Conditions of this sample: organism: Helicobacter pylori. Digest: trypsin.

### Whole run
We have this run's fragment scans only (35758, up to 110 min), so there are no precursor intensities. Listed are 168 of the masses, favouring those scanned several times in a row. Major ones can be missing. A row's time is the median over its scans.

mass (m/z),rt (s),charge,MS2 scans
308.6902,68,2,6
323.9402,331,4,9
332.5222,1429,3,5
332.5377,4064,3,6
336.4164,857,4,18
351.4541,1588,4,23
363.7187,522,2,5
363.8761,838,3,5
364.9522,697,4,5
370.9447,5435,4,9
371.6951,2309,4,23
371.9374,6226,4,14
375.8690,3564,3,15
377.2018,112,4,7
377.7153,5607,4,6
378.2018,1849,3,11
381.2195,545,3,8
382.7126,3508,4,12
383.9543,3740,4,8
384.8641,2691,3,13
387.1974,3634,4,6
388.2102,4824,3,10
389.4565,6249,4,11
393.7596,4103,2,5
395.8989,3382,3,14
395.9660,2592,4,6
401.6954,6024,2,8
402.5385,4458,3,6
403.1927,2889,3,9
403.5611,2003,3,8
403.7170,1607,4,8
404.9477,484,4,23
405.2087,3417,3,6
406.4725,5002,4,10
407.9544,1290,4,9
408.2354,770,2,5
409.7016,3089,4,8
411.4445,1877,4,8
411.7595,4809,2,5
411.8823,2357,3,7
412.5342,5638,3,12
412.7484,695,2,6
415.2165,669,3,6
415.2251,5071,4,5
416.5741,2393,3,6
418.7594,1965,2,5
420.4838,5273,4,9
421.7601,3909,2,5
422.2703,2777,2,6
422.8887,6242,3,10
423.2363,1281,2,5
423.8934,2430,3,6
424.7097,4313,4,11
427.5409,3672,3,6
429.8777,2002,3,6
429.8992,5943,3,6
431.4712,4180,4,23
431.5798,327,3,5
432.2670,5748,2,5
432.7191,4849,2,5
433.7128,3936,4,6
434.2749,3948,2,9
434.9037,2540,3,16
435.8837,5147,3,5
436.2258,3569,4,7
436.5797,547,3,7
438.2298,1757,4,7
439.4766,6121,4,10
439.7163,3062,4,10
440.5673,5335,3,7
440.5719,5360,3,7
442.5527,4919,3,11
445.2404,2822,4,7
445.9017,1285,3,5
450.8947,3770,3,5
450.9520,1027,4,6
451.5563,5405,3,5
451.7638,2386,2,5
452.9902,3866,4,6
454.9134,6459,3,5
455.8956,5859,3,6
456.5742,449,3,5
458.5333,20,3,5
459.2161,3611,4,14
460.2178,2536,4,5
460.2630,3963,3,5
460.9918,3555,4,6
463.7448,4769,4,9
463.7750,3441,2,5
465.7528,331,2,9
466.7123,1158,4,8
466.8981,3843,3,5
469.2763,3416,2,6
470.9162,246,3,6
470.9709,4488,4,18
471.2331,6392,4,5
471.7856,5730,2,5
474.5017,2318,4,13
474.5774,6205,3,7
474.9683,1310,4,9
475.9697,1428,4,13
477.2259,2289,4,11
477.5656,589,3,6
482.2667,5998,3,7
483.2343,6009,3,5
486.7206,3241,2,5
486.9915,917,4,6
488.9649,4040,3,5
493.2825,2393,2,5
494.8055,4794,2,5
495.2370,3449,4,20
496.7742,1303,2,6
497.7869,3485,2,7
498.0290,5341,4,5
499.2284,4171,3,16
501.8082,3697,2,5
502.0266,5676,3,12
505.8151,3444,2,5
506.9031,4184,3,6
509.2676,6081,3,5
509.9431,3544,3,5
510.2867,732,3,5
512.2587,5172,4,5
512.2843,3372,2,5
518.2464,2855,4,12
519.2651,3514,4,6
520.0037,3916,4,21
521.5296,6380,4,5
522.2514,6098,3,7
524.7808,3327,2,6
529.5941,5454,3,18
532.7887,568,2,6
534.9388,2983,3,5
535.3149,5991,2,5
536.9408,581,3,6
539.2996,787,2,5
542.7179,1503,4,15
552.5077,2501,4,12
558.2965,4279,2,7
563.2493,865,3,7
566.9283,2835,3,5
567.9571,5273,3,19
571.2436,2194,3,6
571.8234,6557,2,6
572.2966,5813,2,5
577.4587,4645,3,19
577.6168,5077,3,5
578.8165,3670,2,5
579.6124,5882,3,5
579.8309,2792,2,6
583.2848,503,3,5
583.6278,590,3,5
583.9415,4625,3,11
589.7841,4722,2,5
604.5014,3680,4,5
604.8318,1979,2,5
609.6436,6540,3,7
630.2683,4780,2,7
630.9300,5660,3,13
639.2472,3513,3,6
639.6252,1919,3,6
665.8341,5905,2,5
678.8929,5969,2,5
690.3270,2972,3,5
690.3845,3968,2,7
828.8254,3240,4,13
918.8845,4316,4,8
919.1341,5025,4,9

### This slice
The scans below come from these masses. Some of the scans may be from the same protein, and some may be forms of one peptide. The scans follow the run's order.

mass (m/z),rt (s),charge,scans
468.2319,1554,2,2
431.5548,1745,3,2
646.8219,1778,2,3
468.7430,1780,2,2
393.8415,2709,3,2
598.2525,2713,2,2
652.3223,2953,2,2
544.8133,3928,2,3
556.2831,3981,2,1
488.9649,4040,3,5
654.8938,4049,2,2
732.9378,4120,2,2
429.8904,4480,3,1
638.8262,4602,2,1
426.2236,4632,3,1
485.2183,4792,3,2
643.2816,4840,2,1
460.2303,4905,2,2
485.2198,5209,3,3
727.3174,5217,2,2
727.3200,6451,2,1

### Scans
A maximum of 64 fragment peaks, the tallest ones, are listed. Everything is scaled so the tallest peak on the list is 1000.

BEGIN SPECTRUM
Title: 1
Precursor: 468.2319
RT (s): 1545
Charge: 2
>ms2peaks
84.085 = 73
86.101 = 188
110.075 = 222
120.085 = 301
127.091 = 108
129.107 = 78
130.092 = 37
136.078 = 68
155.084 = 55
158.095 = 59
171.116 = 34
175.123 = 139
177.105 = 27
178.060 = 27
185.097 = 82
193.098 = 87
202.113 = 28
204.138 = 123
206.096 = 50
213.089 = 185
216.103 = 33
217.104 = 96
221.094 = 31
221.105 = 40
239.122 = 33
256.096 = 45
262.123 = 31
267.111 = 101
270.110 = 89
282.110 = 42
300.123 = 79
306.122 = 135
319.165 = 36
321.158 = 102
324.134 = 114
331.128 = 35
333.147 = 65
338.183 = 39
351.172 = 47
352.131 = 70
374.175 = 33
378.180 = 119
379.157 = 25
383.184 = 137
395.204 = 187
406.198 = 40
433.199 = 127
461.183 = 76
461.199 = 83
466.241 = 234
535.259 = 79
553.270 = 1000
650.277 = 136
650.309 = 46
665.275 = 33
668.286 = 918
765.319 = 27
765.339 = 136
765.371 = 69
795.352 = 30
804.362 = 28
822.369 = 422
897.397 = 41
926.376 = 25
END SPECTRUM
Putative peptide: LGPDSAGYR (99%)
Source protein: Hydantoinase/oxoprolinase family protein (RGC53_06750, A0AAW8XF78)
Peak labels:
136.078 immonium Y
158.095 y1-NH3
270.110 GPD internal
321.158 y2-NH3
331.128 DSAG internal
338.183 y2
374.175 y7-H2O²⁺
378.180 y3-NH3
383.184 y7²⁺
395.204 y3
466.241 y4
535.259 y5-H2O
553.270 y5
650.277 y6-H2O
765.339 y7
804.362 y8-H2O
822.369 y8

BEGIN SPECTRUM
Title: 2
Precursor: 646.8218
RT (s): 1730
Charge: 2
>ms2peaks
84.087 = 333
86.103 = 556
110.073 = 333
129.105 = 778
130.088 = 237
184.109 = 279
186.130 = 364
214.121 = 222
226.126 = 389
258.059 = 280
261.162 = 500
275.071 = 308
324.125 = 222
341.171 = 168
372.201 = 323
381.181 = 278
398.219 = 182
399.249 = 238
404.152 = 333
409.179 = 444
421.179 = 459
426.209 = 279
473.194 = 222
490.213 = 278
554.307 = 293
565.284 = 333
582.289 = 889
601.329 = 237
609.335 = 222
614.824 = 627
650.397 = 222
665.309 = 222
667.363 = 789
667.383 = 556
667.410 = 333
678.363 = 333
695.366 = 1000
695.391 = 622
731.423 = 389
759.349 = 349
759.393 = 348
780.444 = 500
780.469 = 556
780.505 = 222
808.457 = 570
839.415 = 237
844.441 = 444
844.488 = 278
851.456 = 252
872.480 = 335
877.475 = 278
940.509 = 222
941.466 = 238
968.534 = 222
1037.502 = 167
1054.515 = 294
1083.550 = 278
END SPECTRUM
Putative peptide: RGM[Oxidation]EVGLIC[Carbamidomethyl]NK (90%)
Source protein: Hydantoinase/oxoprolinase family protein (RGC53_06750, A0AAW8XF78)
Peak labels:
130.088 y1-NH3
404.152 y3-NH3
421.179 y3
426.209 b4-CH4SO
490.213 b4
614.824 precursor-CH4SO²⁺
759.393 b7
872.480 b8

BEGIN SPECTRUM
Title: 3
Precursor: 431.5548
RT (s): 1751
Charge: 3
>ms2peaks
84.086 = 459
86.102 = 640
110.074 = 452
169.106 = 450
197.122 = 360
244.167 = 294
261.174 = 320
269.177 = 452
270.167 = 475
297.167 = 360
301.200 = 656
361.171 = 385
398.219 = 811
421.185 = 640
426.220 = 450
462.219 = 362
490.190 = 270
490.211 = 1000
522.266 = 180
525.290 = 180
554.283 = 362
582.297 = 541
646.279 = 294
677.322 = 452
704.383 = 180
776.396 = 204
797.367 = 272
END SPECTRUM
Putative peptide: RGM[Oxidation]EVGLIC[Carbamidomethyl]NK (90%)
Source protein: Hydantoinase/oxoprolinase family protein (RGC53_06750, A0AAW8XF78)
Peak labels:
297.167 b3-CH4SO
361.171 b3
421.185 y3
490.211 b4
582.297 b6-CH4SO
704.383 y6

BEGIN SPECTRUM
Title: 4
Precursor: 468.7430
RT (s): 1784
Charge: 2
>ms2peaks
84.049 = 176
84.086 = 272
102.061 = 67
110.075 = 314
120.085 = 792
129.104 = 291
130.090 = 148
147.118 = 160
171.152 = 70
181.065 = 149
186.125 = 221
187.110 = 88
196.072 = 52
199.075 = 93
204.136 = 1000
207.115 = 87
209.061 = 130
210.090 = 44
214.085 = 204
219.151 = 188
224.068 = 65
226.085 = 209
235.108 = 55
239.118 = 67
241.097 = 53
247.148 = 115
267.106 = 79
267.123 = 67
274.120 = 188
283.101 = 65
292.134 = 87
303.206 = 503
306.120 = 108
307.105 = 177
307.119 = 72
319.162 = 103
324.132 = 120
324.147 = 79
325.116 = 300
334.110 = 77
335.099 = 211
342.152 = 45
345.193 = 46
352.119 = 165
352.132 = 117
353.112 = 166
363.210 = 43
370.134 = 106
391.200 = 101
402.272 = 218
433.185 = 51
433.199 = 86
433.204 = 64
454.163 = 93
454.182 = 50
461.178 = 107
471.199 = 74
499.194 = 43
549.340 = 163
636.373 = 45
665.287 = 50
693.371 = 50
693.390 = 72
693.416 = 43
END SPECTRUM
Putative peptide: ENGSFVVGK (99%)
Source protein: Hydantoinase/oxoprolinase family protein (RGC53_06750, A0AAW8XF78)
Peak labels:
186.125 y2-H2O
187.110 y2-NH3
204.136 y2
226.085 b2-H2O
283.101 b3-H2O
303.206 y3
370.134 b4-H2O
391.200 GSFV internal
402.272 y4
549.340 y5
636.373 y6
693.390 y7

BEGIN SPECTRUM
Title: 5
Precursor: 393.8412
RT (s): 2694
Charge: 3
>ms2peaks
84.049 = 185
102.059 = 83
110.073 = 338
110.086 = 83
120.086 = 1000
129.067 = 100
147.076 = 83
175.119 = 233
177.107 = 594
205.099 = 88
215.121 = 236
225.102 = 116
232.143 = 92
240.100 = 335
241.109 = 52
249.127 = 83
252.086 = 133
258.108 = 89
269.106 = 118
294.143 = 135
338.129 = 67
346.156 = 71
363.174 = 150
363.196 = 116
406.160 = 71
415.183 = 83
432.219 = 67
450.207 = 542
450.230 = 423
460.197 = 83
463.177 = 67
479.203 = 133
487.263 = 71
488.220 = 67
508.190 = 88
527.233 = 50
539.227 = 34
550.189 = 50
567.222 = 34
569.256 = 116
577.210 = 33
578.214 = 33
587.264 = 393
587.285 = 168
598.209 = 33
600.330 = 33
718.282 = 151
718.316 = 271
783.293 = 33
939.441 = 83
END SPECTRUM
Putative peptide: GFEQMHSMGR (99%)
Source protein: Hydantoinase/oxoprolinase family protein (RGC53_06750, A0AAW8XF78)
Peak labels:
110.073 immonium H
175.119 y1
205.099 b2
232.143 y2
294.143 y5²⁺
346.156 y3-NH3
363.174 y3
415.183 y7-NH3²⁺
450.207 y4
479.203 y8-H2O²⁺
488.220 y8²⁺
569.256 y5-H2O
587.264 y5
718.316 y6

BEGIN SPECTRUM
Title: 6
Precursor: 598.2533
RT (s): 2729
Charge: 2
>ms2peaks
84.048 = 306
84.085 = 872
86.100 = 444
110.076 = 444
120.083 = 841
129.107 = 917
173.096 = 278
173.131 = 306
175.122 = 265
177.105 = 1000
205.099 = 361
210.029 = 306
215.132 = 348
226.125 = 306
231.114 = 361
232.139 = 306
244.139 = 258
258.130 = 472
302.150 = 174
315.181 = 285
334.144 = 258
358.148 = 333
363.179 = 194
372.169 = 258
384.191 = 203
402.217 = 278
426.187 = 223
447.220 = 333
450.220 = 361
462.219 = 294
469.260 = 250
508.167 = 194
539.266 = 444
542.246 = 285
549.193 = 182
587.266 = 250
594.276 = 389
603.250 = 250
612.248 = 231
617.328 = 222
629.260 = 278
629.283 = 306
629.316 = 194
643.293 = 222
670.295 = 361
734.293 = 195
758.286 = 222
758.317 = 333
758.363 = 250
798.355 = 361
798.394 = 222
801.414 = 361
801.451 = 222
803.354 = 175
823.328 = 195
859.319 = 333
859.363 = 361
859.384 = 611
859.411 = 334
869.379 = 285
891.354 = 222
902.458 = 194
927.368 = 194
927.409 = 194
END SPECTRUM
Relative to scan 5, this peptide measures about 15.99 Da heavier. Recurring here: that scan's b2, y1, y2, y3 and y5. Moved by the same mass: that scan's y6 to 734.293.
Putative peptide: GFEQM[Oxidation]HSMGR (99%)
Source protein: Hydantoinase/oxoprolinase family protein (RGC53_06750, A0AAW8XF78)
Peak labels:
120.083 immonium F
175.122 y1
177.105 a2
205.099 b2
232.139 y2
334.144 b3
363.179 y3
450.220 y4
587.266 y5
734.293 y6
927.409 y8-CH4SO

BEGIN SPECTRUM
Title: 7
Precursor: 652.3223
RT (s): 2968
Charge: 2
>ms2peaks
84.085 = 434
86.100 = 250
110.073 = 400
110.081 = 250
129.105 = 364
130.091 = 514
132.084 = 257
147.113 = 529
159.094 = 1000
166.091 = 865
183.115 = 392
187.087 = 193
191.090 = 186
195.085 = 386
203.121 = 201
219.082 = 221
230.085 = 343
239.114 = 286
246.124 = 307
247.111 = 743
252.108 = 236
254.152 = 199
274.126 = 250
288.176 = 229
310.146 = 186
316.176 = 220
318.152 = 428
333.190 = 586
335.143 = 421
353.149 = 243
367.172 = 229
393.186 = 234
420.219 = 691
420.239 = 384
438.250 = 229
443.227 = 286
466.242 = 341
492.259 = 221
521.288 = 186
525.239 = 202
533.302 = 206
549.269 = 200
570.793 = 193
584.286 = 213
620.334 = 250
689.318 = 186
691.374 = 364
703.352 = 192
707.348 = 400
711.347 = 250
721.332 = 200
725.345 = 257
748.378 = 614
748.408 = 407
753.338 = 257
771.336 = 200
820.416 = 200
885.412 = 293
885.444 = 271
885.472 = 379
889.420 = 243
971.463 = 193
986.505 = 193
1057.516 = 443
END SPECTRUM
Putative peptide: VM[Oxidation]ATHGGTISWK (99%)
Source protein: Hydantoinase/oxoprolinase family protein (RGC53_06750, A0AAW8XF78)
Peak labels:
110.073 immonium H
147.113 y1
159.094 immonium W
247.111 b2
252.108 HGG internal
318.152 b3
333.190 y2
367.172 ATHG internal
420.219 y3
443.227 y8²⁺
533.302 y4
691.374 y6
707.348 b8-CH4SO
748.408 y7
753.338 b8-H2O
771.336 b8
885.444 y8
971.463 b10
986.505 y9

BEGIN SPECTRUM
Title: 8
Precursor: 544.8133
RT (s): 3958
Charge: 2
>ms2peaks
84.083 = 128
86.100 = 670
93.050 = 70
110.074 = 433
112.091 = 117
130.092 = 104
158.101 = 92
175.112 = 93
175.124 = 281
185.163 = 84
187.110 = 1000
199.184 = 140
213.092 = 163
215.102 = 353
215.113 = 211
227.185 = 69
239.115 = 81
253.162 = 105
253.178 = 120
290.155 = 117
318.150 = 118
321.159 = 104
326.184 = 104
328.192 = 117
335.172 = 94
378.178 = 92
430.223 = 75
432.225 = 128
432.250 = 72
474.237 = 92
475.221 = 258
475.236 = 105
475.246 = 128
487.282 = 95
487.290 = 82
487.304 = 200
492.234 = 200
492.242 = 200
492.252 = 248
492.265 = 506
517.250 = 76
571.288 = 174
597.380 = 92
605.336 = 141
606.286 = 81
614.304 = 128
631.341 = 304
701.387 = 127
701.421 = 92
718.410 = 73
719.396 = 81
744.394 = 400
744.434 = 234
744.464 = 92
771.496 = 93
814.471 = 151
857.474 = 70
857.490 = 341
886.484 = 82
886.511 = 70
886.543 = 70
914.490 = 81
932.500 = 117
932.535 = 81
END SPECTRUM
Putative peptide: DVILRPGYR (98%)
Source protein: Hydantoinase/oxoprolinase family protein (RGC53_06750, A0AAW8XF78)
Peak labels:
175.124 y1
187.110 a2
215.102 b2
318.150 PGY internal
321.159 y2-NH3
328.192 b3
378.178 y3-NH3
475.236 y4-NH3
487.304 y8²⁺
492.252 y4
597.380 b5
631.341 y5-NH3
744.434 y6-NH3
857.490 y7-NH3

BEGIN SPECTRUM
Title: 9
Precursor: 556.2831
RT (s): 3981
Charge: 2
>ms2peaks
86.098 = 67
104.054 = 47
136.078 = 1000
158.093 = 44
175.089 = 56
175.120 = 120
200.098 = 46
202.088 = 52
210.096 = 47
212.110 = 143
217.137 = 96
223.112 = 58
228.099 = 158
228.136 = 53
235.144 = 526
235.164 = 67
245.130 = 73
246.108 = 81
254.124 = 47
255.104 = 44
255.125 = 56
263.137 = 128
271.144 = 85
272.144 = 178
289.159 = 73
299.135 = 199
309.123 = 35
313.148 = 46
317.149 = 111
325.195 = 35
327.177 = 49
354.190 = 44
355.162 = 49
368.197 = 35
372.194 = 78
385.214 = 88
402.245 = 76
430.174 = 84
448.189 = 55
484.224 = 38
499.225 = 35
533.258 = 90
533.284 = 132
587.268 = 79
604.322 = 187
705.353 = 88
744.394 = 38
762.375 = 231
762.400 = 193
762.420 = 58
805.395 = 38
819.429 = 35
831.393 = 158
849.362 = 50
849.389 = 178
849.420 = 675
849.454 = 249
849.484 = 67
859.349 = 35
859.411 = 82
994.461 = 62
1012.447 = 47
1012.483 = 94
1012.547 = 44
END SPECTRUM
Putative peptide: VYSGTAMLNR (99%)
Source protein: Hydantoinase/oxoprolinase family protein (RGC53_06750, A0AAW8XF78)
Peak labels:
86.098 immonium L/I
104.054 immonium M
136.078 immonium Y
158.093 y1-NH3
175.120 y1
228.099 SGT-H2O internal
235.144 a2
245.130 b2-H2O
246.108 SGT internal
263.137 b2
289.159 y2
385.214 y3-NH3
402.245 y3
533.284 y4
604.322 y5
762.400 y7
805.395 b8-H2O
849.420 y8
994.461 y9-H2O
1012.483 y9

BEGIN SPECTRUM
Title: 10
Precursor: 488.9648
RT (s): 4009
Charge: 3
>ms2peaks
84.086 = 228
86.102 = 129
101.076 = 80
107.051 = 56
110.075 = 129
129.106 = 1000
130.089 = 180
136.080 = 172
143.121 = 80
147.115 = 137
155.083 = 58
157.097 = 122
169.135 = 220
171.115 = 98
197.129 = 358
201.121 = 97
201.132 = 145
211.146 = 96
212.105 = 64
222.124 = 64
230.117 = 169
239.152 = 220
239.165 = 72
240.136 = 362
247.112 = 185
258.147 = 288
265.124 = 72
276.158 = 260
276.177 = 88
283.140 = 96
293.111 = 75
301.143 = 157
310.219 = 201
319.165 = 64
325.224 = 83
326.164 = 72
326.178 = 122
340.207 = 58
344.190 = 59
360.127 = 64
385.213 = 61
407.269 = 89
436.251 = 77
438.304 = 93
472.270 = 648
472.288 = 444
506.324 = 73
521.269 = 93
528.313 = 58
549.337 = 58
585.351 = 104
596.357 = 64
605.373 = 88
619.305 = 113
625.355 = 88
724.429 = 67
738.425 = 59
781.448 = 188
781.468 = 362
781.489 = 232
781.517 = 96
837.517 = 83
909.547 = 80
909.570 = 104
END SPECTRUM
Putative peptide: GVVATQKPVIPVEK (99%)
Source protein: Hydantoinase/oxoprolinase family protein (RGC53_06750, A0AAW8XF78)
Peak labels:
147.115 y1
157.097 b2
258.147 y2-H2O
276.158 y2
325.224 KPV internal
438.304 KPVI internal
472.270 y4
585.351 y5
596.357 y11-H2O²⁺
605.373 y11²⁺
781.448 b8
781.489 y7
909.570 y8

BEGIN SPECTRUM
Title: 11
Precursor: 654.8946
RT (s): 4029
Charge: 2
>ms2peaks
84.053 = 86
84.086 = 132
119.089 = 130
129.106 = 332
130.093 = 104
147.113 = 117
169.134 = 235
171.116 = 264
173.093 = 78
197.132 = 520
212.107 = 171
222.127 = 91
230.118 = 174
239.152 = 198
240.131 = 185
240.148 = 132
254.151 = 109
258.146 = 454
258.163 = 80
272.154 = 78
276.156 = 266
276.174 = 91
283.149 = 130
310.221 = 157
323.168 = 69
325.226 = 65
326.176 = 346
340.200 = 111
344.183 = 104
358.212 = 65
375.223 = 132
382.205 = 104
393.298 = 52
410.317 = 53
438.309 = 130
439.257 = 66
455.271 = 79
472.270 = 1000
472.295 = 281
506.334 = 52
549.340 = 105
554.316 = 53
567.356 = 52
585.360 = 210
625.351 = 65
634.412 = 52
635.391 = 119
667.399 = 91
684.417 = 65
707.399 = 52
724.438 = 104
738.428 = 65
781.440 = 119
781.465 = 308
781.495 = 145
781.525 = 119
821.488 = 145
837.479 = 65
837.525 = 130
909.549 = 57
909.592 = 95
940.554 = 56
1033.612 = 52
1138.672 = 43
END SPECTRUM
Compared with scan 10, this peptide measures about 156.10 Da lighter. Recurring here: scan 10's y1, y2, y4, y5 and y7.
Putative peptide: VATQKPVIPVEK (99%)
Source protein: Hydantoinase/oxoprolinase family protein (RGC53_06750, A0AAW8XF78)
Peak labels:
147.113 y1
171.116 b2
254.151 b3-H2O
258.146 y2-H2O
276.156 y2
325.226 KPV internal
340.200 TQK-H2O internal
358.212 TQK internal
375.223 y3
382.205 b4-H2O
438.309 KPVI internal
439.257 IPVE internal
472.270 y4
506.334 PVIPV internal
567.356 y5-H2O
585.360 y5
667.399 y6-NH3
684.417 y6
707.399 b7-NH3
724.438 b7
781.495 y7
837.525 b8
909.592 y8
1138.672 y10

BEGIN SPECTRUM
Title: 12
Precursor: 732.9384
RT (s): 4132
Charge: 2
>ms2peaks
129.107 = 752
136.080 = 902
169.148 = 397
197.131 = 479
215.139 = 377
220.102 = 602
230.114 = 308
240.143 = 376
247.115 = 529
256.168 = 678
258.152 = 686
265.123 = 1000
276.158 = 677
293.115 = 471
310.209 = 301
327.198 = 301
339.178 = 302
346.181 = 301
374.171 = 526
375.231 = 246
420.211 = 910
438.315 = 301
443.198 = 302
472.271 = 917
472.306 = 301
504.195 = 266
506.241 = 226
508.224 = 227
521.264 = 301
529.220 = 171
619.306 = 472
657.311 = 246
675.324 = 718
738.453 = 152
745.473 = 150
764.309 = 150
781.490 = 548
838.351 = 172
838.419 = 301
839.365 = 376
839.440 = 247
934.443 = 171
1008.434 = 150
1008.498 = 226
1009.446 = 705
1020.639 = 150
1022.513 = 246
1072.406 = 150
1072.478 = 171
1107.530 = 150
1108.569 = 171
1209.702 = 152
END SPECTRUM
Same neutral mass as scan 10, in a different charge state, but 2 min later. Recurring here: scan 10's y2, y4 and y7.
Putative peptide: GVVATQKPVIPVEK (90%)
Source protein: Hydantoinase/oxoprolinase family protein (RGC53_06750, A0AAW8XF78)
Peak labels:
256.168 b3
258.152 y2-H2O
276.158 y2
327.198 b4
375.231 y3
472.271 y4
781.490 y7
1209.702 y11

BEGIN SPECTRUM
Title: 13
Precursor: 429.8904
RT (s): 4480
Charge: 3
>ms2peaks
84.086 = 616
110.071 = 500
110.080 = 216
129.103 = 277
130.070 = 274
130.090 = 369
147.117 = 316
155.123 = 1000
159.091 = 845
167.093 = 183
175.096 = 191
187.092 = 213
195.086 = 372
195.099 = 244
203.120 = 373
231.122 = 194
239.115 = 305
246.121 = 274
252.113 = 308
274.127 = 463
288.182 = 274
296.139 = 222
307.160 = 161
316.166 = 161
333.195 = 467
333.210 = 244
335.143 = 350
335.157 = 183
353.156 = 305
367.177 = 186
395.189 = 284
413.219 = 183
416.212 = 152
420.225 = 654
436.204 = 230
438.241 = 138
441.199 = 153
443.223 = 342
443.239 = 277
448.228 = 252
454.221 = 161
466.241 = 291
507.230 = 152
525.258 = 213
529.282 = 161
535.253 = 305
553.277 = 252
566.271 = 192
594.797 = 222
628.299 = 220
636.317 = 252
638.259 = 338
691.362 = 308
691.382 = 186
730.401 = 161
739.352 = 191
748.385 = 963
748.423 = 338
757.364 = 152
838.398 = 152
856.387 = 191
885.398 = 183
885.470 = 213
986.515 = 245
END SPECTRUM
Compared with scan 7, this peptide measures about 15.98 Da lighter. Shared peaks include that scan's y2, y3, y6, y8²⁺ and y9.
Putative peptide: VMATHGGTISWK (99%)
Source protein: Hydantoinase/oxoprolinase family protein (RGC53_06750, A0AAW8XF78)
Peak labels:
110.071 immonium H
129.103 y1-H2O
159.091 immonium W
203.120 a2
231.122 b2
252.113 HGG internal
296.139 THG internal
316.166 y2-NH3
333.195 y2
367.177 ATHG internal
420.225 y3
443.239 y8²⁺
529.282 y10²⁺
594.797 y11²⁺
691.382 y6
730.401 y7-H2O
748.385 y7
885.470 y8
986.515 y9

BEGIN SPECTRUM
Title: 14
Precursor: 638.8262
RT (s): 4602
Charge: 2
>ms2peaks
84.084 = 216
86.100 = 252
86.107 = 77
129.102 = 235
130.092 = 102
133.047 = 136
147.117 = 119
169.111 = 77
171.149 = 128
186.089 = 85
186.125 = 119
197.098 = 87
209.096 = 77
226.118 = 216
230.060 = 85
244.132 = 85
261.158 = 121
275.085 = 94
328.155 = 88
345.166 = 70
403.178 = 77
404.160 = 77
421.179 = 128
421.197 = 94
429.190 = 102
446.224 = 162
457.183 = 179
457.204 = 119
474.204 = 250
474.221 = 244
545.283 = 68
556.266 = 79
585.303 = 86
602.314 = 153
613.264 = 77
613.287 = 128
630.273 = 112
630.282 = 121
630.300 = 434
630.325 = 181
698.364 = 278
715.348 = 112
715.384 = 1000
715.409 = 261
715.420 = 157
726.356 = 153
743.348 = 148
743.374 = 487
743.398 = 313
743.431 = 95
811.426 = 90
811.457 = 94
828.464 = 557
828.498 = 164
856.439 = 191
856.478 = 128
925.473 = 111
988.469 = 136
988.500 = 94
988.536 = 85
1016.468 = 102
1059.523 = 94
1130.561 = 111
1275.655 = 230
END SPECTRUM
Against scan 2, this peptide measures about 15.99 Da lighter. The peaks in common include scan 2's y3. Moved by the same mass: that scan's b4 to 474.221, b7 to 743.398, b8 to 856.478.
Putative peptide: RGMEVGLIC[Carbamidomethyl]NK (99%)
Source protein: Hydantoinase/oxoprolinase family protein (RGC53_06750, A0AAW8XF78)
Peak labels:
86.100 immonium L/I
129.102 y1-H2O
147.117 y1
244.132 y2-NH3
261.158 y2
345.166 b3
403.178 y3-H2O
404.160 y3-NH3
421.179 y3
446.224 a4
457.183 b4-NH3
474.221 b4
556.266 b5-NH3
602.314 a6
613.287 b6-NH3
630.300 b6
630.325 precursor-NH3²⁺
726.356 b7-NH3
743.398 b7
856.478 b8
1130.561 b10

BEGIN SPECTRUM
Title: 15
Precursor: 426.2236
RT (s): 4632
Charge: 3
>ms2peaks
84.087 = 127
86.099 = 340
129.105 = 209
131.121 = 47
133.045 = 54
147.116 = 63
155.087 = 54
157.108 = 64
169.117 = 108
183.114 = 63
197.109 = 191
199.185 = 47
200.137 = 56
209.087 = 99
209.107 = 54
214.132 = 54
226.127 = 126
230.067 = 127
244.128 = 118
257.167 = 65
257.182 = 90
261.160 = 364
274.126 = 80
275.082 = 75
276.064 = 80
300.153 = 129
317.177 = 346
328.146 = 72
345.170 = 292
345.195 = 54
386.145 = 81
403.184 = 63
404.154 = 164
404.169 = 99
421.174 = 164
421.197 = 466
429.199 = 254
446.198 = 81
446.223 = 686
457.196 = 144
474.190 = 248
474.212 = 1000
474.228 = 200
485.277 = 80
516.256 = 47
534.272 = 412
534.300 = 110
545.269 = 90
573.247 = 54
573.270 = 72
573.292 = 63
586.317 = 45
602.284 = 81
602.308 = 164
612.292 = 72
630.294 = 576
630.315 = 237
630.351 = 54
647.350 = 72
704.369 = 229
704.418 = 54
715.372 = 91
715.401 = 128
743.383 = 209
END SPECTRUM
Same neutral mass as scan 14, at another charge and at about the same time. Shared peaks include scan 14's b3, b4, b6, b7 and y2.
Putative peptide: RGMEVGLIC[Carbamidomethyl]NK (99%)
Source protein: Hydantoinase/oxoprolinase family protein (RGC53_06750, A0AAW8XF78)
Peak labels:
86.099 immonium L/I
214.132 b2
244.128 y2-NH3
261.160 y2
275.082 C[Carbamidomethyl]N internal
317.177 a3
328.146 b3-NH3
345.170 b3
404.154 y3-NH3
474.212 b4
516.256 y4-H2O
534.272 y4
573.270 b5
602.308 a6
612.292 b6-H2O
630.294 b6
647.350 y5
704.369 y6
743.383 b7

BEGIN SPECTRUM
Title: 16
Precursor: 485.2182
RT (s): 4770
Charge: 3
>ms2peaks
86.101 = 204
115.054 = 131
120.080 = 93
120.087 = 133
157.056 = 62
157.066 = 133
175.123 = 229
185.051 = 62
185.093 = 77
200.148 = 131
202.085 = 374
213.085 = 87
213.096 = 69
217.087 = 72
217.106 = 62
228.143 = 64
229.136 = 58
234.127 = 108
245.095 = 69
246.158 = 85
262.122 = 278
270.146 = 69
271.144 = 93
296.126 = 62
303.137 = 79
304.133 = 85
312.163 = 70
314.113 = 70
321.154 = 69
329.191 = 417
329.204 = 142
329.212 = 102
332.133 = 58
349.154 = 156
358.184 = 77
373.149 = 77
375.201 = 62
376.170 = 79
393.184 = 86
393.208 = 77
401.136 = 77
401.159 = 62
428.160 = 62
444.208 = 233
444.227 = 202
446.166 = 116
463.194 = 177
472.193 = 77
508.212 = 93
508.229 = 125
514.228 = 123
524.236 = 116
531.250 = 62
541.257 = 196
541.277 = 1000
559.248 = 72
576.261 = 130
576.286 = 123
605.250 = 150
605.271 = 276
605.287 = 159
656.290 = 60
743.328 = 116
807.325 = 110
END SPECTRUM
Putative peptide: SNFNIASDPDM[Oxidation]AR (99%)
Source protein: Hydantoinase/oxoprolinase family protein (RGC53_06750, A0AAW8XF78)
Peak labels:
120.080 immonium F
202.085 b2
246.158 y2
303.137 y5²⁺
321.154 a3
329.191 y3-CH4SO
349.154 b3
375.201 FNI internal
376.170 y3-NH3
393.184 y3
446.166 b4-NH3
463.194 b4
508.212 y4
541.277 y5-CH4SO
559.248 b5-NH3
576.286 b5
605.271 y5
743.328 y7-CH4SO
807.325 y7

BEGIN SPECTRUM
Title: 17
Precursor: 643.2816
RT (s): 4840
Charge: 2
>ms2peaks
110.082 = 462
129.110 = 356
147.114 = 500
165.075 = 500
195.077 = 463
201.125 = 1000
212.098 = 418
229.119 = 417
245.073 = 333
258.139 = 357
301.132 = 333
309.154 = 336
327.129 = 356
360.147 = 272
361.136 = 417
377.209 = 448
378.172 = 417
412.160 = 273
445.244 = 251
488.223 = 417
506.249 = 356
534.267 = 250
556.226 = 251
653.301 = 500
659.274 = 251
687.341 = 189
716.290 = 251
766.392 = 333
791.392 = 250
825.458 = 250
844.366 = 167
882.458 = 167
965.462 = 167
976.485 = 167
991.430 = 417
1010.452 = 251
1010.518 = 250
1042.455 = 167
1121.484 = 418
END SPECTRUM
Putative peptide: M[Oxidation]QDELFETEK (99%)
Source protein: Exodeoxyribonuclease 7 small subunit (xseB, A0A6F8EN76)
Peak labels:
147.114 y1
327.129 b3-CH4SO
377.209 y3
506.249 y4
653.301 y5
766.392 y6
1010.452 y8
1121.484 y9-NH3

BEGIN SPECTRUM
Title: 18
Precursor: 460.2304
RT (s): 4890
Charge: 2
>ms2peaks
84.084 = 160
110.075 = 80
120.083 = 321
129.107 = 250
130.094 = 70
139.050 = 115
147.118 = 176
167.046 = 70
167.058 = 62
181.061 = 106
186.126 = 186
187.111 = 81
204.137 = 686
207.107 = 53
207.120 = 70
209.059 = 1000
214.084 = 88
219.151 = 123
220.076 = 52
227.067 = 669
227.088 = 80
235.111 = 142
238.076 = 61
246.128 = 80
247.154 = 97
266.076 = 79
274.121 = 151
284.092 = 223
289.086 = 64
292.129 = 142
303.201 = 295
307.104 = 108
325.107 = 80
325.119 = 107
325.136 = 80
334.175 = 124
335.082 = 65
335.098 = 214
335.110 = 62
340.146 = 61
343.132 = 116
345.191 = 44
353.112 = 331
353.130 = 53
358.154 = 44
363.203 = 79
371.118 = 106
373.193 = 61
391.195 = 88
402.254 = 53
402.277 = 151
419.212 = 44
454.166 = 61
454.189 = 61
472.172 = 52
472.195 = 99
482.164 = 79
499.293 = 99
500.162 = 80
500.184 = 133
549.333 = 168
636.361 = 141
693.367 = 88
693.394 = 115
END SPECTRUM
Compared with scan 4, the neutral mass is about 17.03 Da lighter. Recurring here: that scan's y2, y3, y4, y5, y6 and y7.
Putative peptide: EN[Ammonia-loss]GSFVVGK (70%) / another sequence or form (30%)
Source protein: Hydantoinase/oxoprolinase family protein (RGC53_06750, A0AAW8XF78), if the peptide is right
Peak labels:
120.083 immonium F
186.126 y2-H2O
187.111 y2-NH3
204.137 y2
209.059 b2-H2O
227.067 b2
266.076 b3-H2O
274.121 GSF-H2O internal
284.092 b3
292.129 GSF internal
303.201 y3
334.175 SFV internal
353.112 b4-H2O
371.118 b4
402.277 y4
500.184 b5-H2O
549.333 y5
636.361 y6
693.394 y7

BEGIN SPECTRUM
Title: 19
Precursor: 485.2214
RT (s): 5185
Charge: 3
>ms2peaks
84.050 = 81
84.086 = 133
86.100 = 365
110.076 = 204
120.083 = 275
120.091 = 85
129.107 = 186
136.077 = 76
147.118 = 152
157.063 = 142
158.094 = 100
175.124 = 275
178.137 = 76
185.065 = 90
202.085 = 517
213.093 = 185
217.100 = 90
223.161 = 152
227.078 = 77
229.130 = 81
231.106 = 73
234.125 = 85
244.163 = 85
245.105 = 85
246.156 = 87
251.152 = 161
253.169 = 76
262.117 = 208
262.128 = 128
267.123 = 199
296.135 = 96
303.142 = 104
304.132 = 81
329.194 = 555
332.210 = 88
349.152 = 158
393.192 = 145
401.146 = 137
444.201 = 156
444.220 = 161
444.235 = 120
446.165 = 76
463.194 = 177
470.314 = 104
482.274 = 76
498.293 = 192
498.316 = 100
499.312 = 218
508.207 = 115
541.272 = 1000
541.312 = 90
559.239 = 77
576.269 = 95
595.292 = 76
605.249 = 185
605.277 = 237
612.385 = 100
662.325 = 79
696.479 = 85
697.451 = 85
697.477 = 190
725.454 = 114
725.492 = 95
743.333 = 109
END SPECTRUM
Same precursor as scan 16, but 7 min later. Recurring here: scan 16's b2, b3, b4, y2, y3, y5 and y5²⁺.
Putative peptide: SNFNIASDPDM[Oxidation]AR (99%)
Source protein: Hydantoinase/oxoprolinase family protein (RGC53_06750, A0AAW8XF78)
Peak labels:
120.083 immonium F
158.094 y1-NH3
202.085 b2
229.130 y2-NH3
246.156 y2
303.142 y5²⁺
329.194 y3-CH4SO
349.152 b3
393.192 y3
444.220 y4-CH4SO
446.165 b4-NH3
463.194 b4
541.272 y5-CH4SO
576.269 b5
605.277 y5
743.333 y7-CH4SO

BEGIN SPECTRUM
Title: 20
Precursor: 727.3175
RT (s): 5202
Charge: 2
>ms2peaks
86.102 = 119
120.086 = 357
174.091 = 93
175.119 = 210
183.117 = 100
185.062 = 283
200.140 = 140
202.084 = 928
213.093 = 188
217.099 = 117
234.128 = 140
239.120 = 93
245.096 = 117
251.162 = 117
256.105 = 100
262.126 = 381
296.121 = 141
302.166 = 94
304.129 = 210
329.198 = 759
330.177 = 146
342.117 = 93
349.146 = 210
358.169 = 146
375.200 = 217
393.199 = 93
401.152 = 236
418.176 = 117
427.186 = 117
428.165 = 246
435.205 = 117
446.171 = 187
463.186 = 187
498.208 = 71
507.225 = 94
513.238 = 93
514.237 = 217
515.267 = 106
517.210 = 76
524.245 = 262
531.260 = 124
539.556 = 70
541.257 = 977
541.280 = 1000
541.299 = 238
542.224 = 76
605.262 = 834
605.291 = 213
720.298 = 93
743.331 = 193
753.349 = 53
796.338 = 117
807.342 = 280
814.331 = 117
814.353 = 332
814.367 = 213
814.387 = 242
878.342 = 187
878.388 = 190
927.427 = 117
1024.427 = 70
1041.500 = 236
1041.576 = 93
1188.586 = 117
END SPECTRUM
Same neutral mass as scan 16, in a different charge state, but 7 min later. The peaks in common include that scan's b2, b3, b4, y5 and y7.
Putative peptide: SNFNIASDPDM[Oxidation]AR (99%)
Source protein: Hydantoinase/oxoprolinase family protein (RGC53_06750, A0AAW8XF78)
Peak labels:
174.091 a2
175.119 y1
202.084 b2
349.146 b3
375.200 FNI internal
393.199 y3
446.171 b4-NH3
463.186 b4
605.262 y5
720.298 y6
743.331 y7-CH4SO
807.342 y7
814.367 y8-CH4SO
1041.500 y10-CH4SO

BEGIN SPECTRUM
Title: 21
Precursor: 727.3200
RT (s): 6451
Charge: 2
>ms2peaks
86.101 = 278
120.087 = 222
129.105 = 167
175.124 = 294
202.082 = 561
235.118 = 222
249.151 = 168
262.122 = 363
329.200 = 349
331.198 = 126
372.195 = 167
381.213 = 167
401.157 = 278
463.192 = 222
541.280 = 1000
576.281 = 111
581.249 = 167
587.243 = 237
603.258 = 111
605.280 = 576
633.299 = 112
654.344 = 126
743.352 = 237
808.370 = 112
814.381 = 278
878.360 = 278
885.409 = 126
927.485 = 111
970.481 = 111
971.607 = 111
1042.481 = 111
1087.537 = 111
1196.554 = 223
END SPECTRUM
The same neutral mass as scan 16, in a different charge state, but 28 min later. Recurring here: scan 16's b2, b4, b5 and y5.
Putative peptide: SNFNIASDPDM[Oxidation]AR (90%)
Source protein: Hydantoinase/oxoprolinase family protein (RGC53_06750, A0AAW8XF78)
Peak labels:
202.082 b2
463.192 b4
576.281 b5
605.280 y5
878.360 y8

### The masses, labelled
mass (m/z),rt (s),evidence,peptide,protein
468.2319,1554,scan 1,LGPDSAGYR,Hydantoinase/oxoprolinase family protein (A0AAW8XF78)
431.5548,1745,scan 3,RGM[Oxidation]EVGLIC[Carbamidomethyl]NK,Hydantoinase/oxoprolinase family protein (A0AAW8XF78)
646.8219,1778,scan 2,RGM[Oxidation]EVGLIC[Carbamidomethyl]NK,Hydantoinase/oxoprolinase family protein (A0AAW8XF78)
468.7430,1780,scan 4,ENGSFVVGK,Hydantoinase/oxoprolinase family protein (A0AAW8XF78)
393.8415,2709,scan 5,GFEQMHSMGR,Hydantoinase/oxoprolinase family protein (A0AAW8XF78)
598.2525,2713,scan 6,GFEQM[Oxidation]HSMGR,Hydantoinase/oxoprolinase family protein (A0AAW8XF78)
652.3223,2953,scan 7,VM[Oxidation]ATHGGTISWK,Hydantoinase/oxoprolinase family protein (A0AAW8XF78)
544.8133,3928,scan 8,DVILRPGYR,Hydantoinase/oxoprolinase family protein (A0AAW8XF78)
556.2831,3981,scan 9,VYSGTAMLNR,Hydantoinase/oxoprolinase family protein (A0AAW8XF78)
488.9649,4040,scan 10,GVVATQKPVIPVEK,Hydantoinase/oxoprolinase family protein (A0AAW8XF78)
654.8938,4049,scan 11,VATQKPVIPVEK,Hydantoinase/oxoprolinase family protein (A0AAW8XF78)
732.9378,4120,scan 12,GVVATQKPVIPVEK,Hydantoinase/oxoprolinase family protein (A0AAW8XF78)
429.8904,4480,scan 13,VMATHGGTISWK,Hydantoinase/oxoprolinase family protein (A0AAW8XF78)
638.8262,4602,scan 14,RGMEVGLIC[Carbamidomethyl]NK,Hydantoinase/oxoprolinase family protein (A0AAW8XF78)
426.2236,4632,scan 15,RGMEVGLIC[Carbamidomethyl]NK,Hydantoinase/oxoprolinase family protein (A0AAW8XF78)
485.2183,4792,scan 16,SNFNIASDPDM[Oxidation]AR,Hydantoinase/oxoprolinase family protein (A0AAW8XF78)
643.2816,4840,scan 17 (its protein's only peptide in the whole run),M[Oxidation]QDELFETEK,xseB (rests on one peptide)
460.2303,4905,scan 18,EN[Ammonia-loss]GSFVVGK (uncertain),"Hydantoinase/oxoprolinase family protein (A0AAW8XF78), if the peptide is right"
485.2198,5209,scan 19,SNFNIASDPDM[Oxidation]AR,Hydantoinase/oxoprolinase family protein (A0AAW8XF78)
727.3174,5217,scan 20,SNFNIASDPDM[Oxidation]AR,Hydantoinase/oxoprolinase family protein (A0AAW8XF78)
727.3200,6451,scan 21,SNFNIASDPDM[Oxidation]AR,Hydantoinase/oxoprolinase family protein (A0AAW8XF78)

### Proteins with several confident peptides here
- Scans 1, 2, 3, 4, 5, 6, 7, 8, 9, 10, 11, 12, 13, 14, 15, 16, 19, 20 and 21: 10 peptides of Hydantoinase/oxoprolinase family protein (RGC53_06750, A0AAW8XF78). These scans cover residues 25-33, 71-80, 85-105, 258-269, 318-330, 362-370, 557-565 and 625-638 of its 713 residues. Scan 18 may belong here too.